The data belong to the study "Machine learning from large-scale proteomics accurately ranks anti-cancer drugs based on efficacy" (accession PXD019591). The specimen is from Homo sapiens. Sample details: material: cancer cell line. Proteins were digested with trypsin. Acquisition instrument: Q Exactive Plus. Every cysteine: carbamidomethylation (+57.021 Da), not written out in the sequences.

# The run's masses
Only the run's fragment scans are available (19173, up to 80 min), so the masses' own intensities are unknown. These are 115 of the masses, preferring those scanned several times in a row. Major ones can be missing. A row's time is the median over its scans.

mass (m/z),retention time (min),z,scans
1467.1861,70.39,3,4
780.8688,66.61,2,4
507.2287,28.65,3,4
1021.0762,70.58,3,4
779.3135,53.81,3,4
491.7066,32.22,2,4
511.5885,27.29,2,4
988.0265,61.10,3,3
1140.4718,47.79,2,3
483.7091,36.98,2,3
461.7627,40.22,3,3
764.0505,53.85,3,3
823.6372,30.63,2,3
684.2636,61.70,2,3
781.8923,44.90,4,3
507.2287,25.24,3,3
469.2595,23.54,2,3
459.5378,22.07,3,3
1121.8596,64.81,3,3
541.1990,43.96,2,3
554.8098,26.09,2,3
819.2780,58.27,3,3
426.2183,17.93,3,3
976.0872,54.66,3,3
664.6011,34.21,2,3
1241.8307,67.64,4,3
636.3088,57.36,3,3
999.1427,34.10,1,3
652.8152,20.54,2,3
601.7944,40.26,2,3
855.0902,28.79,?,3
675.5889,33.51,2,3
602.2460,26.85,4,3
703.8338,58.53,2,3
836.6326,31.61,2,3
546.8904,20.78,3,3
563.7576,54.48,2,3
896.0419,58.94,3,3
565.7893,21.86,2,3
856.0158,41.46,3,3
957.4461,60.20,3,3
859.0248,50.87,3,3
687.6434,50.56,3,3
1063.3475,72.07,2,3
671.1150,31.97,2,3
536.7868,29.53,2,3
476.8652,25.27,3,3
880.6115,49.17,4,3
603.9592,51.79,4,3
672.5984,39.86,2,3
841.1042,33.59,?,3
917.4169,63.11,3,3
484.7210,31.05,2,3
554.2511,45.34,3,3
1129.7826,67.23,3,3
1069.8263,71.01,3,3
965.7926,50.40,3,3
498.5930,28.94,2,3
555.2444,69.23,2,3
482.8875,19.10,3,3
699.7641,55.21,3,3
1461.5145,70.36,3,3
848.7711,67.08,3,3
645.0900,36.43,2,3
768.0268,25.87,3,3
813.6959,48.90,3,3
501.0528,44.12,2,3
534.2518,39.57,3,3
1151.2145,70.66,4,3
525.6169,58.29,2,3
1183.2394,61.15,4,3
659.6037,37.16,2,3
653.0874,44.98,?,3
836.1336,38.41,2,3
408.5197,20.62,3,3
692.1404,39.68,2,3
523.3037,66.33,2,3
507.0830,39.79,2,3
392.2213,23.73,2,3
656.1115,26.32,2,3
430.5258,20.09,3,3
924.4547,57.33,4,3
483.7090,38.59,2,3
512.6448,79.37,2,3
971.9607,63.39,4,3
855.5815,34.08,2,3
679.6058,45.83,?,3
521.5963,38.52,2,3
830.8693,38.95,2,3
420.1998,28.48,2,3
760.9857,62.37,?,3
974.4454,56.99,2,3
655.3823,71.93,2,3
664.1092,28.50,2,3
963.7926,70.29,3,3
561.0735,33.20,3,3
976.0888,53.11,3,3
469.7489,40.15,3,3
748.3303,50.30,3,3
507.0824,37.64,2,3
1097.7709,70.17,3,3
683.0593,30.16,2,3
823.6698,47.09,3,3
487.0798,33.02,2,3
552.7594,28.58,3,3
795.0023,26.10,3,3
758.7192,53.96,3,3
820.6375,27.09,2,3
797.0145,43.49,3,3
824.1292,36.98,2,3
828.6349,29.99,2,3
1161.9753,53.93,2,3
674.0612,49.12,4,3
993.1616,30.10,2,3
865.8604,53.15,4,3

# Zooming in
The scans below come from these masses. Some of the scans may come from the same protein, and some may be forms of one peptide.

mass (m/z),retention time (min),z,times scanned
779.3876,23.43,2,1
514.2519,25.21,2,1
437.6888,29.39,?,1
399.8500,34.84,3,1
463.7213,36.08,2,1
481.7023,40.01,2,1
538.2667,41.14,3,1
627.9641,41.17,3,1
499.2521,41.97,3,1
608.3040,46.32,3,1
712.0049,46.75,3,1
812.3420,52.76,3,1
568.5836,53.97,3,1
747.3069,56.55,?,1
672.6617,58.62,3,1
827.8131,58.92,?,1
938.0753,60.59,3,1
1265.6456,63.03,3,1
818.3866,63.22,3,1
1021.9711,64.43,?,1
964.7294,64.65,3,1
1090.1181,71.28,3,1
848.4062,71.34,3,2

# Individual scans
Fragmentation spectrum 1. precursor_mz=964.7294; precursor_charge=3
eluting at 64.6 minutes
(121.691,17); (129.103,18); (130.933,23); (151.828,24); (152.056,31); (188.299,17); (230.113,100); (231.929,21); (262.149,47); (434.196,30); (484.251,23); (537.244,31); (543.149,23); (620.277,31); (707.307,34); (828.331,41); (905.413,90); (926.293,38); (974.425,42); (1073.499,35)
Proposed sequence: TQT[Phospho]PQLHFLDTDDEVS[Phospho]PTSWGDSR
Est. probability: 0.80
Close rivals: TQTPQLHFLDT[Phospho]DDEVS[Phospho]PTSWGDSR (0.10)
These differ only in where the modification sits.
Source protein: Telomerase-binding protein EST1A (SMG6, Q86US8)
Assigned peaks for the leading candidate: 230.113: b2; 262.149: y2; 434.196: y4; 537.244: y10-H3PO4++; 620.277: y5; 707.307: y6; 905.413: y8; 974.425: y9-H3PO4; 1073.499: y10-H3PO4

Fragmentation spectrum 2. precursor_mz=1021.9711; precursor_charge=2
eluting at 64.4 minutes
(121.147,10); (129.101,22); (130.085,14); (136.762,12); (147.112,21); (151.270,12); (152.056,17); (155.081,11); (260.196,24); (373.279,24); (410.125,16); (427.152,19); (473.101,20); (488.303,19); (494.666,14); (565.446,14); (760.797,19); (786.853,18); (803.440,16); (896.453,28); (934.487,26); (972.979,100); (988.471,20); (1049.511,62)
Proposed sequence: S[Phospho]NENLDKIDMSLDDIIK
Est. probability: 0.99
Source protein: UAP56-interacting factor (FYTTD1, Q96QD9)
Assigned peaks: 129.101: y1-H2O; 130.085: y1-NH3; 147.112: y1; 260.196: y2; 373.279: y3; 427.152: b4-H3PO4; 488.303: y4; 786.853: b14-H3PO4++; 803.440: y7; 896.453: b8-H3PO4; 934.487: y8; 972.979: parent-H3PO4++; 1049.511: y9

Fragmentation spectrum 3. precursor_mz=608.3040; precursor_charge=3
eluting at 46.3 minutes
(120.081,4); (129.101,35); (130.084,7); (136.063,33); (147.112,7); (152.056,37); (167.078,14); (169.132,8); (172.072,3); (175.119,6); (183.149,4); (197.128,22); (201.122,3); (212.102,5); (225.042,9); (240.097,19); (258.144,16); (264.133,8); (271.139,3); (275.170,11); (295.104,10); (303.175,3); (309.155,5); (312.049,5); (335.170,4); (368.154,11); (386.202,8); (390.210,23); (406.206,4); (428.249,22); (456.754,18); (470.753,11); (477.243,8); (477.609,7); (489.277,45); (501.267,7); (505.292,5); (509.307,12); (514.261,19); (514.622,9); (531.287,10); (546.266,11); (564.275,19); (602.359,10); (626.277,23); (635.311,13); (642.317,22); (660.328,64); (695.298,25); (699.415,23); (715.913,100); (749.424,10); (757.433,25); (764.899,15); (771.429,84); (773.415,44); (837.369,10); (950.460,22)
Proposed sequence: LT[Phospho]PVRPAAAS[Phospho]PIVSGAR
Est. probability: 0.90
Source protein: Lysine-specific demethylase 2A (KDM2A, Q9Y2K7)
Assigned peaks: 175.119: y1; 197.128: b2-H3PO4; 295.104: b2; 303.175: y3; 390.210: y4; 489.277: y5; 602.359: y6; 699.415: y7; 715.913: y15-H3PO4++; 764.899: y15++

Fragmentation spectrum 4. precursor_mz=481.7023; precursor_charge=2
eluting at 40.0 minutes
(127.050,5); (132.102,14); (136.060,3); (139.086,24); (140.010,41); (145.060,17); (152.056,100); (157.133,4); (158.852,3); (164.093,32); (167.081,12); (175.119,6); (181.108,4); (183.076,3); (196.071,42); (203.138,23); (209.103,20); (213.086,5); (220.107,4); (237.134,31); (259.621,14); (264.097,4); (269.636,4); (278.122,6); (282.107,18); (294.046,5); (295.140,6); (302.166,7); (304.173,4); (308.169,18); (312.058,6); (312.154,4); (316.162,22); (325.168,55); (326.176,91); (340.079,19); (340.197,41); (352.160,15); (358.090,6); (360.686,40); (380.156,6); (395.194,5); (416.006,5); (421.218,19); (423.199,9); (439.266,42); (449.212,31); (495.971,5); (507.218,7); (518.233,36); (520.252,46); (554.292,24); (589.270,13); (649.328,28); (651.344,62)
Proposed sequence: GSS[Phospho]PDVHAL
Est. probability: 0.98
Source protein: Caveolae-associated protein 1 (CAVIN1, Q6NZI2)
Assigned peaks: 127.050: b2-H2O; 132.102: y1; 145.060: b2; 203.138: y2; 294.046: b3-H2O; 308.169: internal VHA; 312.058: b3; 312.154: internal PDV; 326.176: y6++; 340.197: y3; 352.160: internal DVH; 360.686: y7-H3PO4++; 423.199: internal DVHA; 439.266: y4; 449.212: internal PDVH; 520.252: internal PDVHA; 554.292: y5; 651.344: y6

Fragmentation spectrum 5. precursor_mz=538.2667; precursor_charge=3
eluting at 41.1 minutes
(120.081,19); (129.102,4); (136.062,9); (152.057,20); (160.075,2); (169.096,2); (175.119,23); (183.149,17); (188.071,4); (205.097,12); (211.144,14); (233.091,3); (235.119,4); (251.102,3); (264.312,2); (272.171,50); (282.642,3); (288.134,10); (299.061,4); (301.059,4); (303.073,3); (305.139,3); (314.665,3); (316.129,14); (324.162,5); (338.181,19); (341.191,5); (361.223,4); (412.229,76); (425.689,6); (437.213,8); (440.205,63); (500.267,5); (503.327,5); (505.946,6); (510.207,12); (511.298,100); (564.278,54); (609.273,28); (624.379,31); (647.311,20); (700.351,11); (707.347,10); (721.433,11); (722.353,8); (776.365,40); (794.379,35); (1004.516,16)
Proposed sequence: ASSPHGLGSPLVAS[Phospho]PR
Est. probability: 0.99
Source protein: Tensin-4 (TNS4, Q8IZW8)
Assigned peaks: 175.119: y1; 183.149: internal PL-CO; 211.144: internal PL; 235.119: internal PH; 272.171: y2; 305.139: y5++; 341.191: y3-H3PO4; 361.223: y7-H3PO4++; 412.229: y4-H3PO4; 437.213: b10-H2O++; 510.207: y4; 511.298: y5-H3PO4; 609.273: y5; 624.379: y6-H3PO4; 707.347: b8; 721.433: y7-H3PO4; 722.353: y6; 776.365: b9-H2O; 794.379: b9; 1004.516: b11

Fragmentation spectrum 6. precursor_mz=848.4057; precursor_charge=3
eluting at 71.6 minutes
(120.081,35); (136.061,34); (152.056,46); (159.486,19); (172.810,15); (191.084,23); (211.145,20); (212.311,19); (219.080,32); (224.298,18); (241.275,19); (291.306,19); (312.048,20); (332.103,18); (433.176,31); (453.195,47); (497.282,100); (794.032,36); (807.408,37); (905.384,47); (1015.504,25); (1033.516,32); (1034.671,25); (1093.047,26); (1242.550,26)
Proposed sequence: SMVDIPIVLINGCPEPGSS[Phospho]PPQR
Est. probability: 0.50
Close rivals: SMVDIPIVLINGCPEPGS[Phospho]SPPQR (0.10); anything else (0.40)
These differ only in where the modification sits.
Source protein: Tensin-4 (TNS4, Q8IZW8), if the peptide is right
Assigned peaks for the leading candidate: 191.084: a2; 211.145: internal IP; 219.080: b2; 332.103: internal NGC; 433.176: b4; 453.195: y8++; 497.282: y4; 807.408: y8-H3PO4; 905.384: y8; 1033.516: y10-H3PO4

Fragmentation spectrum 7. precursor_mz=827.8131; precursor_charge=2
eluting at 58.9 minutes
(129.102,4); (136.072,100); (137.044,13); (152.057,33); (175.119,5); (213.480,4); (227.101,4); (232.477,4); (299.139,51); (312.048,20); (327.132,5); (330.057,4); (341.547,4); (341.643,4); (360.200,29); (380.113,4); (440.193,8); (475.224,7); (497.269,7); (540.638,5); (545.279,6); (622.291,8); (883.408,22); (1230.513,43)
Proposed sequence: YYYS[Phospho]DNFFDGQR
Est. probability: 0.98
Source protein: Protein salvador homolog 1 (SAV1, Q9H4B6)
Assigned peaks: 175.119: y1; 299.139: a2; 327.132: b2; 360.200: y3; 475.224: y4; 622.291: y5; 883.408: y7; 1230.513: y10-H3PO4

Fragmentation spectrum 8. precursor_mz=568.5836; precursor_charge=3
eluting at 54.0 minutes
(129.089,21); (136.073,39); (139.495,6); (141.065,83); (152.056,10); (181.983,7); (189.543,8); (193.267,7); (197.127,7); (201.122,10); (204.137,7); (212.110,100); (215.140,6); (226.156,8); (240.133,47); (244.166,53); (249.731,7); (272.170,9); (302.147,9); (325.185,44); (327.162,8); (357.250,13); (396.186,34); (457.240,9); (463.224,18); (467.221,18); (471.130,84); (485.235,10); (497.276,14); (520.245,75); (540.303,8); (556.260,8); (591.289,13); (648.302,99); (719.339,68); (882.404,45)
Proposed sequence: unassigned

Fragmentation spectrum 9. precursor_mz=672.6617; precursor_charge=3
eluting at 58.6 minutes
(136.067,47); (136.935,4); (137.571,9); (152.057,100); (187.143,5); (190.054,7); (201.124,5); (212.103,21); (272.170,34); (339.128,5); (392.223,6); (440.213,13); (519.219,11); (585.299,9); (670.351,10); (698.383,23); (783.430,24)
Proposed sequence: ISVFREGNAY[Phospho]TLAGGQPR
Est. probability: 0.35
Close rivals: ISVFREGNAYT[Phospho]LAGGQPR (0.20); IS[Phospho]VFREGNAYTLAGGQPR (0.05); anything else (0.40)
These differ only in where the modification sits.
Source protein: Glutaredoxin domain-containing cysteine-rich protein 2 (GRXCR2, A6NFK2), if the peptide is right
Assigned peaks for the leading candidate: 201.124: b2; 272.170: y2; 585.299: y6; 698.383: y7

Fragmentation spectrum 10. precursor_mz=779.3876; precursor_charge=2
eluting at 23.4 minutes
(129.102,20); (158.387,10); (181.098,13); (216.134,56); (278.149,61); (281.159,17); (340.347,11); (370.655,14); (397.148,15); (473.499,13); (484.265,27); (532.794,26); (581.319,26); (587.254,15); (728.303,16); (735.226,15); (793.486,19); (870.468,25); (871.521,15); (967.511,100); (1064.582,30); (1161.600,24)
Proposed sequence: SKT[Phospho]PPPPPQTAQTK
Est. probability: 0.90
Source protein: Adenomatous polyposis coli protein (APC, P25054)
Assigned peaks: 129.102: y1-H2O; 216.134: b2; 397.148: b3; 484.265: y9++; 532.794: y10++; 581.319: y11++; 870.468: y8; 967.511: y9; 1064.582: y10

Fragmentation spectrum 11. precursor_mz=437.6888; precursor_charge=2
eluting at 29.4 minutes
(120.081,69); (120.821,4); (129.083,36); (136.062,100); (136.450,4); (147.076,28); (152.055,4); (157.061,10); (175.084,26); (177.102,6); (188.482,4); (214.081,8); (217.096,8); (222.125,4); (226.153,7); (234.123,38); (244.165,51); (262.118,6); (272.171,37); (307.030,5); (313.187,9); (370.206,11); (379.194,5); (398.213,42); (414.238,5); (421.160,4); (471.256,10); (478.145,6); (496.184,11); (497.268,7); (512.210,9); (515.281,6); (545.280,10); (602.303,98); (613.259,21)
Proposed sequence: NFTTS[Phospho]PK
Est. probability: 0.90
Close rivals: NFTT[Phospho]SPK (0.05)
These differ only in where the modification sits.
Source protein: Ubiquitin carboxyl-terminal hydrolase 4 (USP4, Q13107)
Assigned peaks for the leading candidate: 120.081: immonium F; 226.153: y2-H2O; 234.123: a2; 244.165: y2; 262.118: b2; 313.187: y3-H3PO4; 414.238: y4-H3PO4; 512.210: y4; 515.281: y5-H3PO4; 613.259: y5

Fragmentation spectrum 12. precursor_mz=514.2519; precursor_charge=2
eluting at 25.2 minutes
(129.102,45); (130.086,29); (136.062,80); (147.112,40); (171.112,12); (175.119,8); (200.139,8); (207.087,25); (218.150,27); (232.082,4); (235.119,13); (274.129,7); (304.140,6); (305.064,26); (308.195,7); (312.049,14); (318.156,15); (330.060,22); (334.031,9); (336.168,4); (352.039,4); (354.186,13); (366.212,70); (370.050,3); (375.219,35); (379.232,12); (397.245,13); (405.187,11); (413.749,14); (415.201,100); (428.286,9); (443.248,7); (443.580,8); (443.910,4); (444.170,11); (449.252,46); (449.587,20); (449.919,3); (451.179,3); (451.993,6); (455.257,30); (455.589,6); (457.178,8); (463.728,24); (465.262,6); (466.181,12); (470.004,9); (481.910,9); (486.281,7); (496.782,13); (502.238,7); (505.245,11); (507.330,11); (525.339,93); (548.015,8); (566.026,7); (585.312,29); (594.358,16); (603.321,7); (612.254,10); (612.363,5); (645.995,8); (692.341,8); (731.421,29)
Proposed sequence: TPHS[Phospho]PPLAK
Est. probability: 0.99
Source protein: Tensin-4 (TNS4, Q8IZW8)
Assigned peaks: 129.102: y1-H2O; 130.086: y1-NH3; 147.112: y1; 171.112: a2; 200.139: y2-H2O; 218.150: y2; 235.119: internal PH; 305.064: internal HS[Phospho]; 308.195: internal PPL; 318.156: b3-H2O; 336.168: b3; 366.212: y7-H3PO4++; 379.232: internal PPLA; 405.187: b4-H3PO4; 415.201: y7++; 428.286: y4; 463.728: y8++; 465.262: parent-H3PO4++; 502.238: b5-H3PO4; 505.245: parent-H2O++; 525.339: y5; 594.358: y6-H3PO4; 692.341: y6; 731.421: y7-H3PO4

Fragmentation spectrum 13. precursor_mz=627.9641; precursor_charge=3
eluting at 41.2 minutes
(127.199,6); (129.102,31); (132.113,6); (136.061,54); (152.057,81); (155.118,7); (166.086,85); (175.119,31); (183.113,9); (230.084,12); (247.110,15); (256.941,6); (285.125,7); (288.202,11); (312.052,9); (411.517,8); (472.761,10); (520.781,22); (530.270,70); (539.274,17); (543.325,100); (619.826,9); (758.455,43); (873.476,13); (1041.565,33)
Proposed sequence: VM[Oxidation]LGET[Phospho]NPADSKPGTIR
Est. probability: 0.99
Source protein: Nucleoside diphosphate kinase B (NME2, P22392) (or a close relative)
Assigned peaks: 175.119: y1; 183.113: b2-CH4SO; 247.110: b2; 288.202: y2; 472.761: y9++; 543.325: y5; 619.826: y12-H3PO4++; 758.455: y7; 873.476: y8; 1041.565: y10

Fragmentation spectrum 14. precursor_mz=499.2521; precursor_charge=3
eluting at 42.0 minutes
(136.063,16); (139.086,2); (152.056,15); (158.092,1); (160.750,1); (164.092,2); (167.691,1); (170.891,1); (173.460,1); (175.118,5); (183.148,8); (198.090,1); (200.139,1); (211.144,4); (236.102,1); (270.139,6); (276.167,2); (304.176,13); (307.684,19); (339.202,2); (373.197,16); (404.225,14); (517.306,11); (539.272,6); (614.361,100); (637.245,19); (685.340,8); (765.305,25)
Proposed sequence: RFS[Phospho]PSQVPIQTR
Est. probability: 0.95
Source protein: Calmodulin-regulated spectrin-associated protein 2 (CAMSAP2, Q08AD1)
Assigned peaks: 158.092: y1-NH3; 175.118: y1; 183.148: internal PI-CO; 211.144: internal PI; 276.167: y2; 304.176: b2; 307.684: y5++; 339.202: internal PIQ; 373.197: b3-H3PO4; 404.225: y3; 517.306: y4; 614.361: y5; 637.245: b5-H2O; 685.340: b6-H3PO4; 765.305: b6-H2O

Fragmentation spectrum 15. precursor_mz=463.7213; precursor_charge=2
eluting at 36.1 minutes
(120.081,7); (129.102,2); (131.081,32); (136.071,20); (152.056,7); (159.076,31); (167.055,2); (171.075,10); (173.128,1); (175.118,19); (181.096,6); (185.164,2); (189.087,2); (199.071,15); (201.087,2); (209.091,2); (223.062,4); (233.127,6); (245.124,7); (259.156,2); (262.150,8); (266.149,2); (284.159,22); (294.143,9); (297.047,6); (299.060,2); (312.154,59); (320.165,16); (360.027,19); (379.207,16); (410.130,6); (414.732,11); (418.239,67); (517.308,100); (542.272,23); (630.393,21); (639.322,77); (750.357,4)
Proposed sequence: S[Phospho]EIVGVSR
Est. probability: 0.99
Source protein: Plakophilin-2 (PKP2, Q99959)
Assigned peaks: 175.118: y1; 199.071: b2-H3PO4; 245.124: y2-NH3; 259.156: y5++; 262.150: y2; 297.047: b2; 312.154: b3-H3PO4; 410.130: b3; 414.732: parent-H3PO4++; 418.239: y4; 517.308: y5; 630.393: y6

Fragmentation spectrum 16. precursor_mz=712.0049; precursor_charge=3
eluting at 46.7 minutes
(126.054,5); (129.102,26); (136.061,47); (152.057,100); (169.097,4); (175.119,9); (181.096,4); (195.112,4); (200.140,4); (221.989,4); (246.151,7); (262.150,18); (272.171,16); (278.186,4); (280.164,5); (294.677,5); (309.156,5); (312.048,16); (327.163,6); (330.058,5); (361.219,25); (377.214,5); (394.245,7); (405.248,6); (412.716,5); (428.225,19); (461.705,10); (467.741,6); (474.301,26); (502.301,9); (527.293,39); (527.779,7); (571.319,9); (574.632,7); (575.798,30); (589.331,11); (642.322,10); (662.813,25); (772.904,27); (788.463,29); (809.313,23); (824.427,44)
Proposed sequence: KAPPPPISPTQLS[Phospho]DVSS[Phospho]PR
Est. probability: 0.65
Close rivals: KAPPPPISPTQLS[Phospho]DVS[Phospho]SPR (0.30)
These differ only in where the modification sits.
Source protein: Ankycorbin (RAI14, Q9P0K7)
Assigned peaks for the leading candidate: 175.119: y1; 200.140: b2; 246.151: b5++; 272.171: y2; 280.164: b3-NH3; 294.677: b6++; 309.156: internal PTQ-H2O; 327.163: internal PTQ; 377.214: b4-NH3; 394.245: b4; 405.248: internal PPPI; 428.225: y4-H3PO4; 461.705: y8-H3PO4++; 502.301: internal PPPPI; 527.293: y5-H3PO4; 571.319: b6-NH3; 589.331: internal PPPPIS; 642.322: y6-H3PO4; 788.463: b8; 809.313: y7-H3PO4

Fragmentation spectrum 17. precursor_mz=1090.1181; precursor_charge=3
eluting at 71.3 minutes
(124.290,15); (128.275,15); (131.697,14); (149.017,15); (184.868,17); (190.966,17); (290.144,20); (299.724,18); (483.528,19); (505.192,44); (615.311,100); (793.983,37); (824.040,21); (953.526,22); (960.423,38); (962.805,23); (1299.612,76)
Proposed sequence: YEEPEY[Phospho]DIPAFGFDSEPELSEEPVEDR
Est. probability: 0.40
Close rivals: YEEPEYDIPAFGFDS[Phospho]EPELSEEPVEDR (0.20); anything else (0.40)
These differ only in where the modification sits.
Source protein: SH3 and PX domain-containing protein 2A (SH3PXD2A, Q5TCZ1), if the peptide is right
Assigned peaks for the leading candidate: 290.144: y2; 615.311: y5; 960.423: y8; 1299.612: y11

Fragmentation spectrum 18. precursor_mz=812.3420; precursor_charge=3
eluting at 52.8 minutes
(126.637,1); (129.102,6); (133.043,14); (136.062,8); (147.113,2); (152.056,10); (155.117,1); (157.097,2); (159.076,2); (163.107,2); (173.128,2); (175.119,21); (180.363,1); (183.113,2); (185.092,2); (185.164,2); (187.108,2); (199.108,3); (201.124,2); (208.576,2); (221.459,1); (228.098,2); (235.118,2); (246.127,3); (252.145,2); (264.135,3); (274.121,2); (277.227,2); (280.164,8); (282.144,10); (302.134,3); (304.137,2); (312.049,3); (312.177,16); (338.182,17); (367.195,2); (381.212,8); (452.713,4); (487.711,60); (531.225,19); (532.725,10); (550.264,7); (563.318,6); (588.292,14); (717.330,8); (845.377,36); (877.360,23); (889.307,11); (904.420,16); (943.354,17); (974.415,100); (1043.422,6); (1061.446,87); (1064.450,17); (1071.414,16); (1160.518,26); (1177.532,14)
Proposed sequence: SAS[Phospho]PHDVDLCLVSPCEFEHR
Est. probability: 0.95
Source protein: Microtubule-associated protein 1S (MAP1S, Q66K74)
Assigned peaks: 133.043: immonium C(cam); 157.097: internal SP-CO; 159.076: b2; 175.119: y1; 185.092: internal SP; 187.108: internal VS; 228.098: b3-H3PO4; 235.118: internal PH; 246.127: internal LC-CO; 274.121: internal LC; 312.177: y2; 452.713: b9-H3PO4++; 487.711: y7++; 531.225: y8++; 532.725: b10-H3PO4++; 588.292: y4; 717.330: y5; 877.360: y6; 889.307: b8; 904.420: b9-H3PO4; 974.415: y7; 1061.446: y8; 1064.450: b10-H3PO4; 1160.518: y9; 1177.532: b11-H3PO4

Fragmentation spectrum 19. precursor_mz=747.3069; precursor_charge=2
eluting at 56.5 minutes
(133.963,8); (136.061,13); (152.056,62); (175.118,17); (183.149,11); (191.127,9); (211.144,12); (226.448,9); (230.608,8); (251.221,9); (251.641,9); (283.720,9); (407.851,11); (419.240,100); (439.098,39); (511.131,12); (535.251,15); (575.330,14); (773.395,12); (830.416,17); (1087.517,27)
Proposed sequence: LPS[Phospho]TSGS[Phospho]EGVPFR
Est. probability: 0.55
Close rivals: LPST[Phospho]SGS[Phospho]EGVPFR (0.20); LPSTS[Phospho]GS[Phospho]EGVPFR (0.20)
These differ only in where the modification sits.
Source protein: Ephrin type-A receptor 2 (EPHA2, P29317)
Assigned peaks for the leading candidate: 175.118: y1; 183.149: a2; 211.144: b2; 419.240: y3; 575.330: y5; 773.395: y7-H3PO4; 830.416: y8-H3PO4

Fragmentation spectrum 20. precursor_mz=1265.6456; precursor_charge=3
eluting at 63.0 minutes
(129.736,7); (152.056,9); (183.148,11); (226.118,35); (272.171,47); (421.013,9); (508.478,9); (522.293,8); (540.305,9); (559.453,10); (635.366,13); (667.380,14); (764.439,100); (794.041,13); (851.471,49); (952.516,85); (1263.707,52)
Proposed sequence: EVTPILAQTQSSGPQTSTTPQVLS[Phospho]PTITSPPNALPR
Est. probability: 0.45
Close rivals: EVTPILAQTQSSGPQTSTT[Phospho]PQVLSPTITSPPNALPR (0.10); anything else (0.45)
These differ only in where the modification sits.
Source protein: Cell division cycle protein 27 homolog (CDC27, P30260), if the peptide is right
Assigned peaks for the leading candidate: 226.118: internal PQ; 272.171: y2; 522.293: b5-H2O; 540.305: b5; 635.366: b6-H2O; 667.380: y6; 764.439: y7; 851.471: y8; 952.516: y9; 1263.707: y12

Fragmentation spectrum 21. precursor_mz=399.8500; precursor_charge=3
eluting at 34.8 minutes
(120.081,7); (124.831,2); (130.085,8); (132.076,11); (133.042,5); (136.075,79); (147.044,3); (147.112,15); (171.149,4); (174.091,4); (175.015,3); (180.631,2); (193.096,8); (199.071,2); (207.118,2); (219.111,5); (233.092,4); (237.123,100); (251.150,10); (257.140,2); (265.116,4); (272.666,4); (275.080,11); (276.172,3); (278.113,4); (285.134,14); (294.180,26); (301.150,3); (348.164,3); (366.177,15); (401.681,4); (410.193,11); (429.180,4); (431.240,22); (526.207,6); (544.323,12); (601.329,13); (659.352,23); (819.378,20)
Proposed sequence: TYNCDLHFK
Est. probability: 0.99
Source protein: Heterogeneous nuclear ribonucleoprotein U (HNRNPU, Q00839) (or a close relative)
Assigned peaks: 120.081: immonium F; 130.085: y1-NH3; 133.042: immonium C(cam); 136.075: immonium Y; 147.112: y1; 237.123: a2; 251.150: internal LH; 257.140: internal HF-CO; 265.116: b2; 272.666: y4++; 275.080: internal NC; 276.172: y2-H2O; 278.113: internal YN; 285.134: internal HF; 294.180: y2; 366.177: internal DLH; 401.681: y6-NH3++; 410.193: y6++; 431.240: y3; 526.207: internal CDLH; 544.323: y4; 659.352: y5; 819.378: y6

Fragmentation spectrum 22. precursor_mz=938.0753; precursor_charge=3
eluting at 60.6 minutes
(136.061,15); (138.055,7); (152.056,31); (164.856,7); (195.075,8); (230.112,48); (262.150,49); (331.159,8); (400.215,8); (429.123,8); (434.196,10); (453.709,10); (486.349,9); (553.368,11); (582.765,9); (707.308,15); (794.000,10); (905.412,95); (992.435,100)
Proposed sequence: TQTPQLHFLDT[Phospho]DDEVSPTSWGDSR
Est. probability: 0.55
Close rivals: TQT[Phospho]PQLHFLDTDDEVSPTSWGDSR (0.25); TQTPQLHFLDTDDEVS[Phospho]PTSWGDSR (0.05)
These differ only in where the modification sits.
Source protein: Telomerase-binding protein EST1A (SMG6, Q86US8)
Assigned peaks for the leading candidate: 230.112: b2; 262.150: y2; 331.159: b3; 434.196: y4; 707.308: y6; 905.412: y8; 992.435: y9

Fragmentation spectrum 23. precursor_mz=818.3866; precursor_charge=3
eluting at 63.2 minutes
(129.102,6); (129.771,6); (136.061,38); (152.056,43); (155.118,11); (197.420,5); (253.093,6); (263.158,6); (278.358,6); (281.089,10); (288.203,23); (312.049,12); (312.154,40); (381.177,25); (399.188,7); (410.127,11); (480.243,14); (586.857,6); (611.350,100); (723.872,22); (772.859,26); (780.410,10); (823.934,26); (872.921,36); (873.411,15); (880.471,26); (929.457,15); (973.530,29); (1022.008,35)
Proposed sequence: S[Phospho]LESVLSLGPRPTGGGSS[Phospho]PPEIR
Est. probability: 0.70
Close rivals: S[Phospho]LESVLSLGPRPTGGGS[Phospho]SPPEIR (0.15); anything else (0.15)
These differ only in where the modification sits.
Source protein: Non-receptor tyrosine-protein kinase TNK1 (TNK1, Q13470)
Assigned peaks for the leading candidate: 253.093: a2; 281.089: b2; 288.203: y2; 312.154: b3-H3PO4; 399.188: b4-H3PO4; 410.127: b3; 611.350: y5; 723.872: y15-H3PO4++; 772.859: y15++; 780.410: y16-H3PO4++; 823.934: y17-H3PO4++; 872.921: y17++; 880.471: y18-H3PO4++; 929.457: y18++; 973.530: y20-H3PO4++

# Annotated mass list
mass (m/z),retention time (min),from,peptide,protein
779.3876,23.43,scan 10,SKT[Phospho]PPPPPQTAQTK,APC
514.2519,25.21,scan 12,TPHS[Phospho]PPLAK,TNS4
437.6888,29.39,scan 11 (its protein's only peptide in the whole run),NFTTS[Phospho]PK (site uncertain),USP4 (rests on one peptide)
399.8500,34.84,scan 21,TYNCDLHFK,HNRNPU (or a close relative)
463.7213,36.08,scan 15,S[Phospho]EIVGVSR,PKP2
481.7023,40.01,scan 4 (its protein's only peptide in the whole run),GSS[Phospho]PDVHAL,CAVIN1 (rests on one peptide)
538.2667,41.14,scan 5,ASSPHGLGSPLVAS[Phospho]PR,TNS4
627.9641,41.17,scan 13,VM[Oxidation]LGET[Phospho]NPADSKPGTIR,NME2 (or a close relative)
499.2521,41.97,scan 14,RFS[Phospho]PSQVPIQTR,CAMSAP2
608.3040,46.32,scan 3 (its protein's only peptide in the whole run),LT[Phospho]PVRPAAAS[Phospho]PIVSGAR,KDM2A (rests on one peptide)
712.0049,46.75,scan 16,KAPPPPISPTQLS[Phospho]DVSS[Phospho]PR (site uncertain),RAI14
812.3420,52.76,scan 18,SAS[Phospho]PHDVDLCLVSPCEFEHR,MAP1S
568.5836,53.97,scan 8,unknown,-
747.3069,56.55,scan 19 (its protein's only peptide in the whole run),LPS[Phospho]TSGS[Phospho]EGVPFR (site uncertain),EPHA2 (rests on one peptide)
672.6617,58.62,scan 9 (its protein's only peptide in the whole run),ISVFREGNAY[Phospho]TLAGGQPR (only a guess),"GRXCR2, if the peptide is right (rests on one peptide)"
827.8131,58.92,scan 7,YYYS[Phospho]DNFFDGQR,SAV1
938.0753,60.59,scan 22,TQTPQLHFLDT[Phospho]DDEVSPTSWGDSR (site uncertain),SMG6
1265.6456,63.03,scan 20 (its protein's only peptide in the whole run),EVTPILAQTQSSGPQTSTTPQVLS[Phospho]PTITSPPNALPR (only a guess),"CDC27, if the peptide is right (rests on one peptide)"
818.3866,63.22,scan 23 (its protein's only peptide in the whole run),S[Phospho]LESVLSLGPRPTGGGSS[Phospho]PPEIR (site uncertain),TNK1 (rests on one peptide)
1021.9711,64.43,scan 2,S[Phospho]NENLDKIDMSLDDIIK,FYTTD1
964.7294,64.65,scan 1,TQT[Phospho]PQLHFLDTDDEVS[Phospho]PTSWGDSR (site uncertain),SMG6
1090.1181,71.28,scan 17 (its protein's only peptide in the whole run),YEEPEY[Phospho]DIPAFGFDSEPELSEEPVEDR (only a guess),"SH3PXD2A, if the peptide is right (rests on one peptide)"
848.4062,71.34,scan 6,SMVDIPIVLINGCPEPGSS[Phospho]PPQR (uncertain),"TNS4, if the peptide is right"

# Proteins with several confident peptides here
- Scans 5 and 12: 2 peptides of Tensin-4 (TNS4, Q8IZW8). These scans cover residues 240-255 and 347-355 of its 715 residues. Scan 6 may belong here too.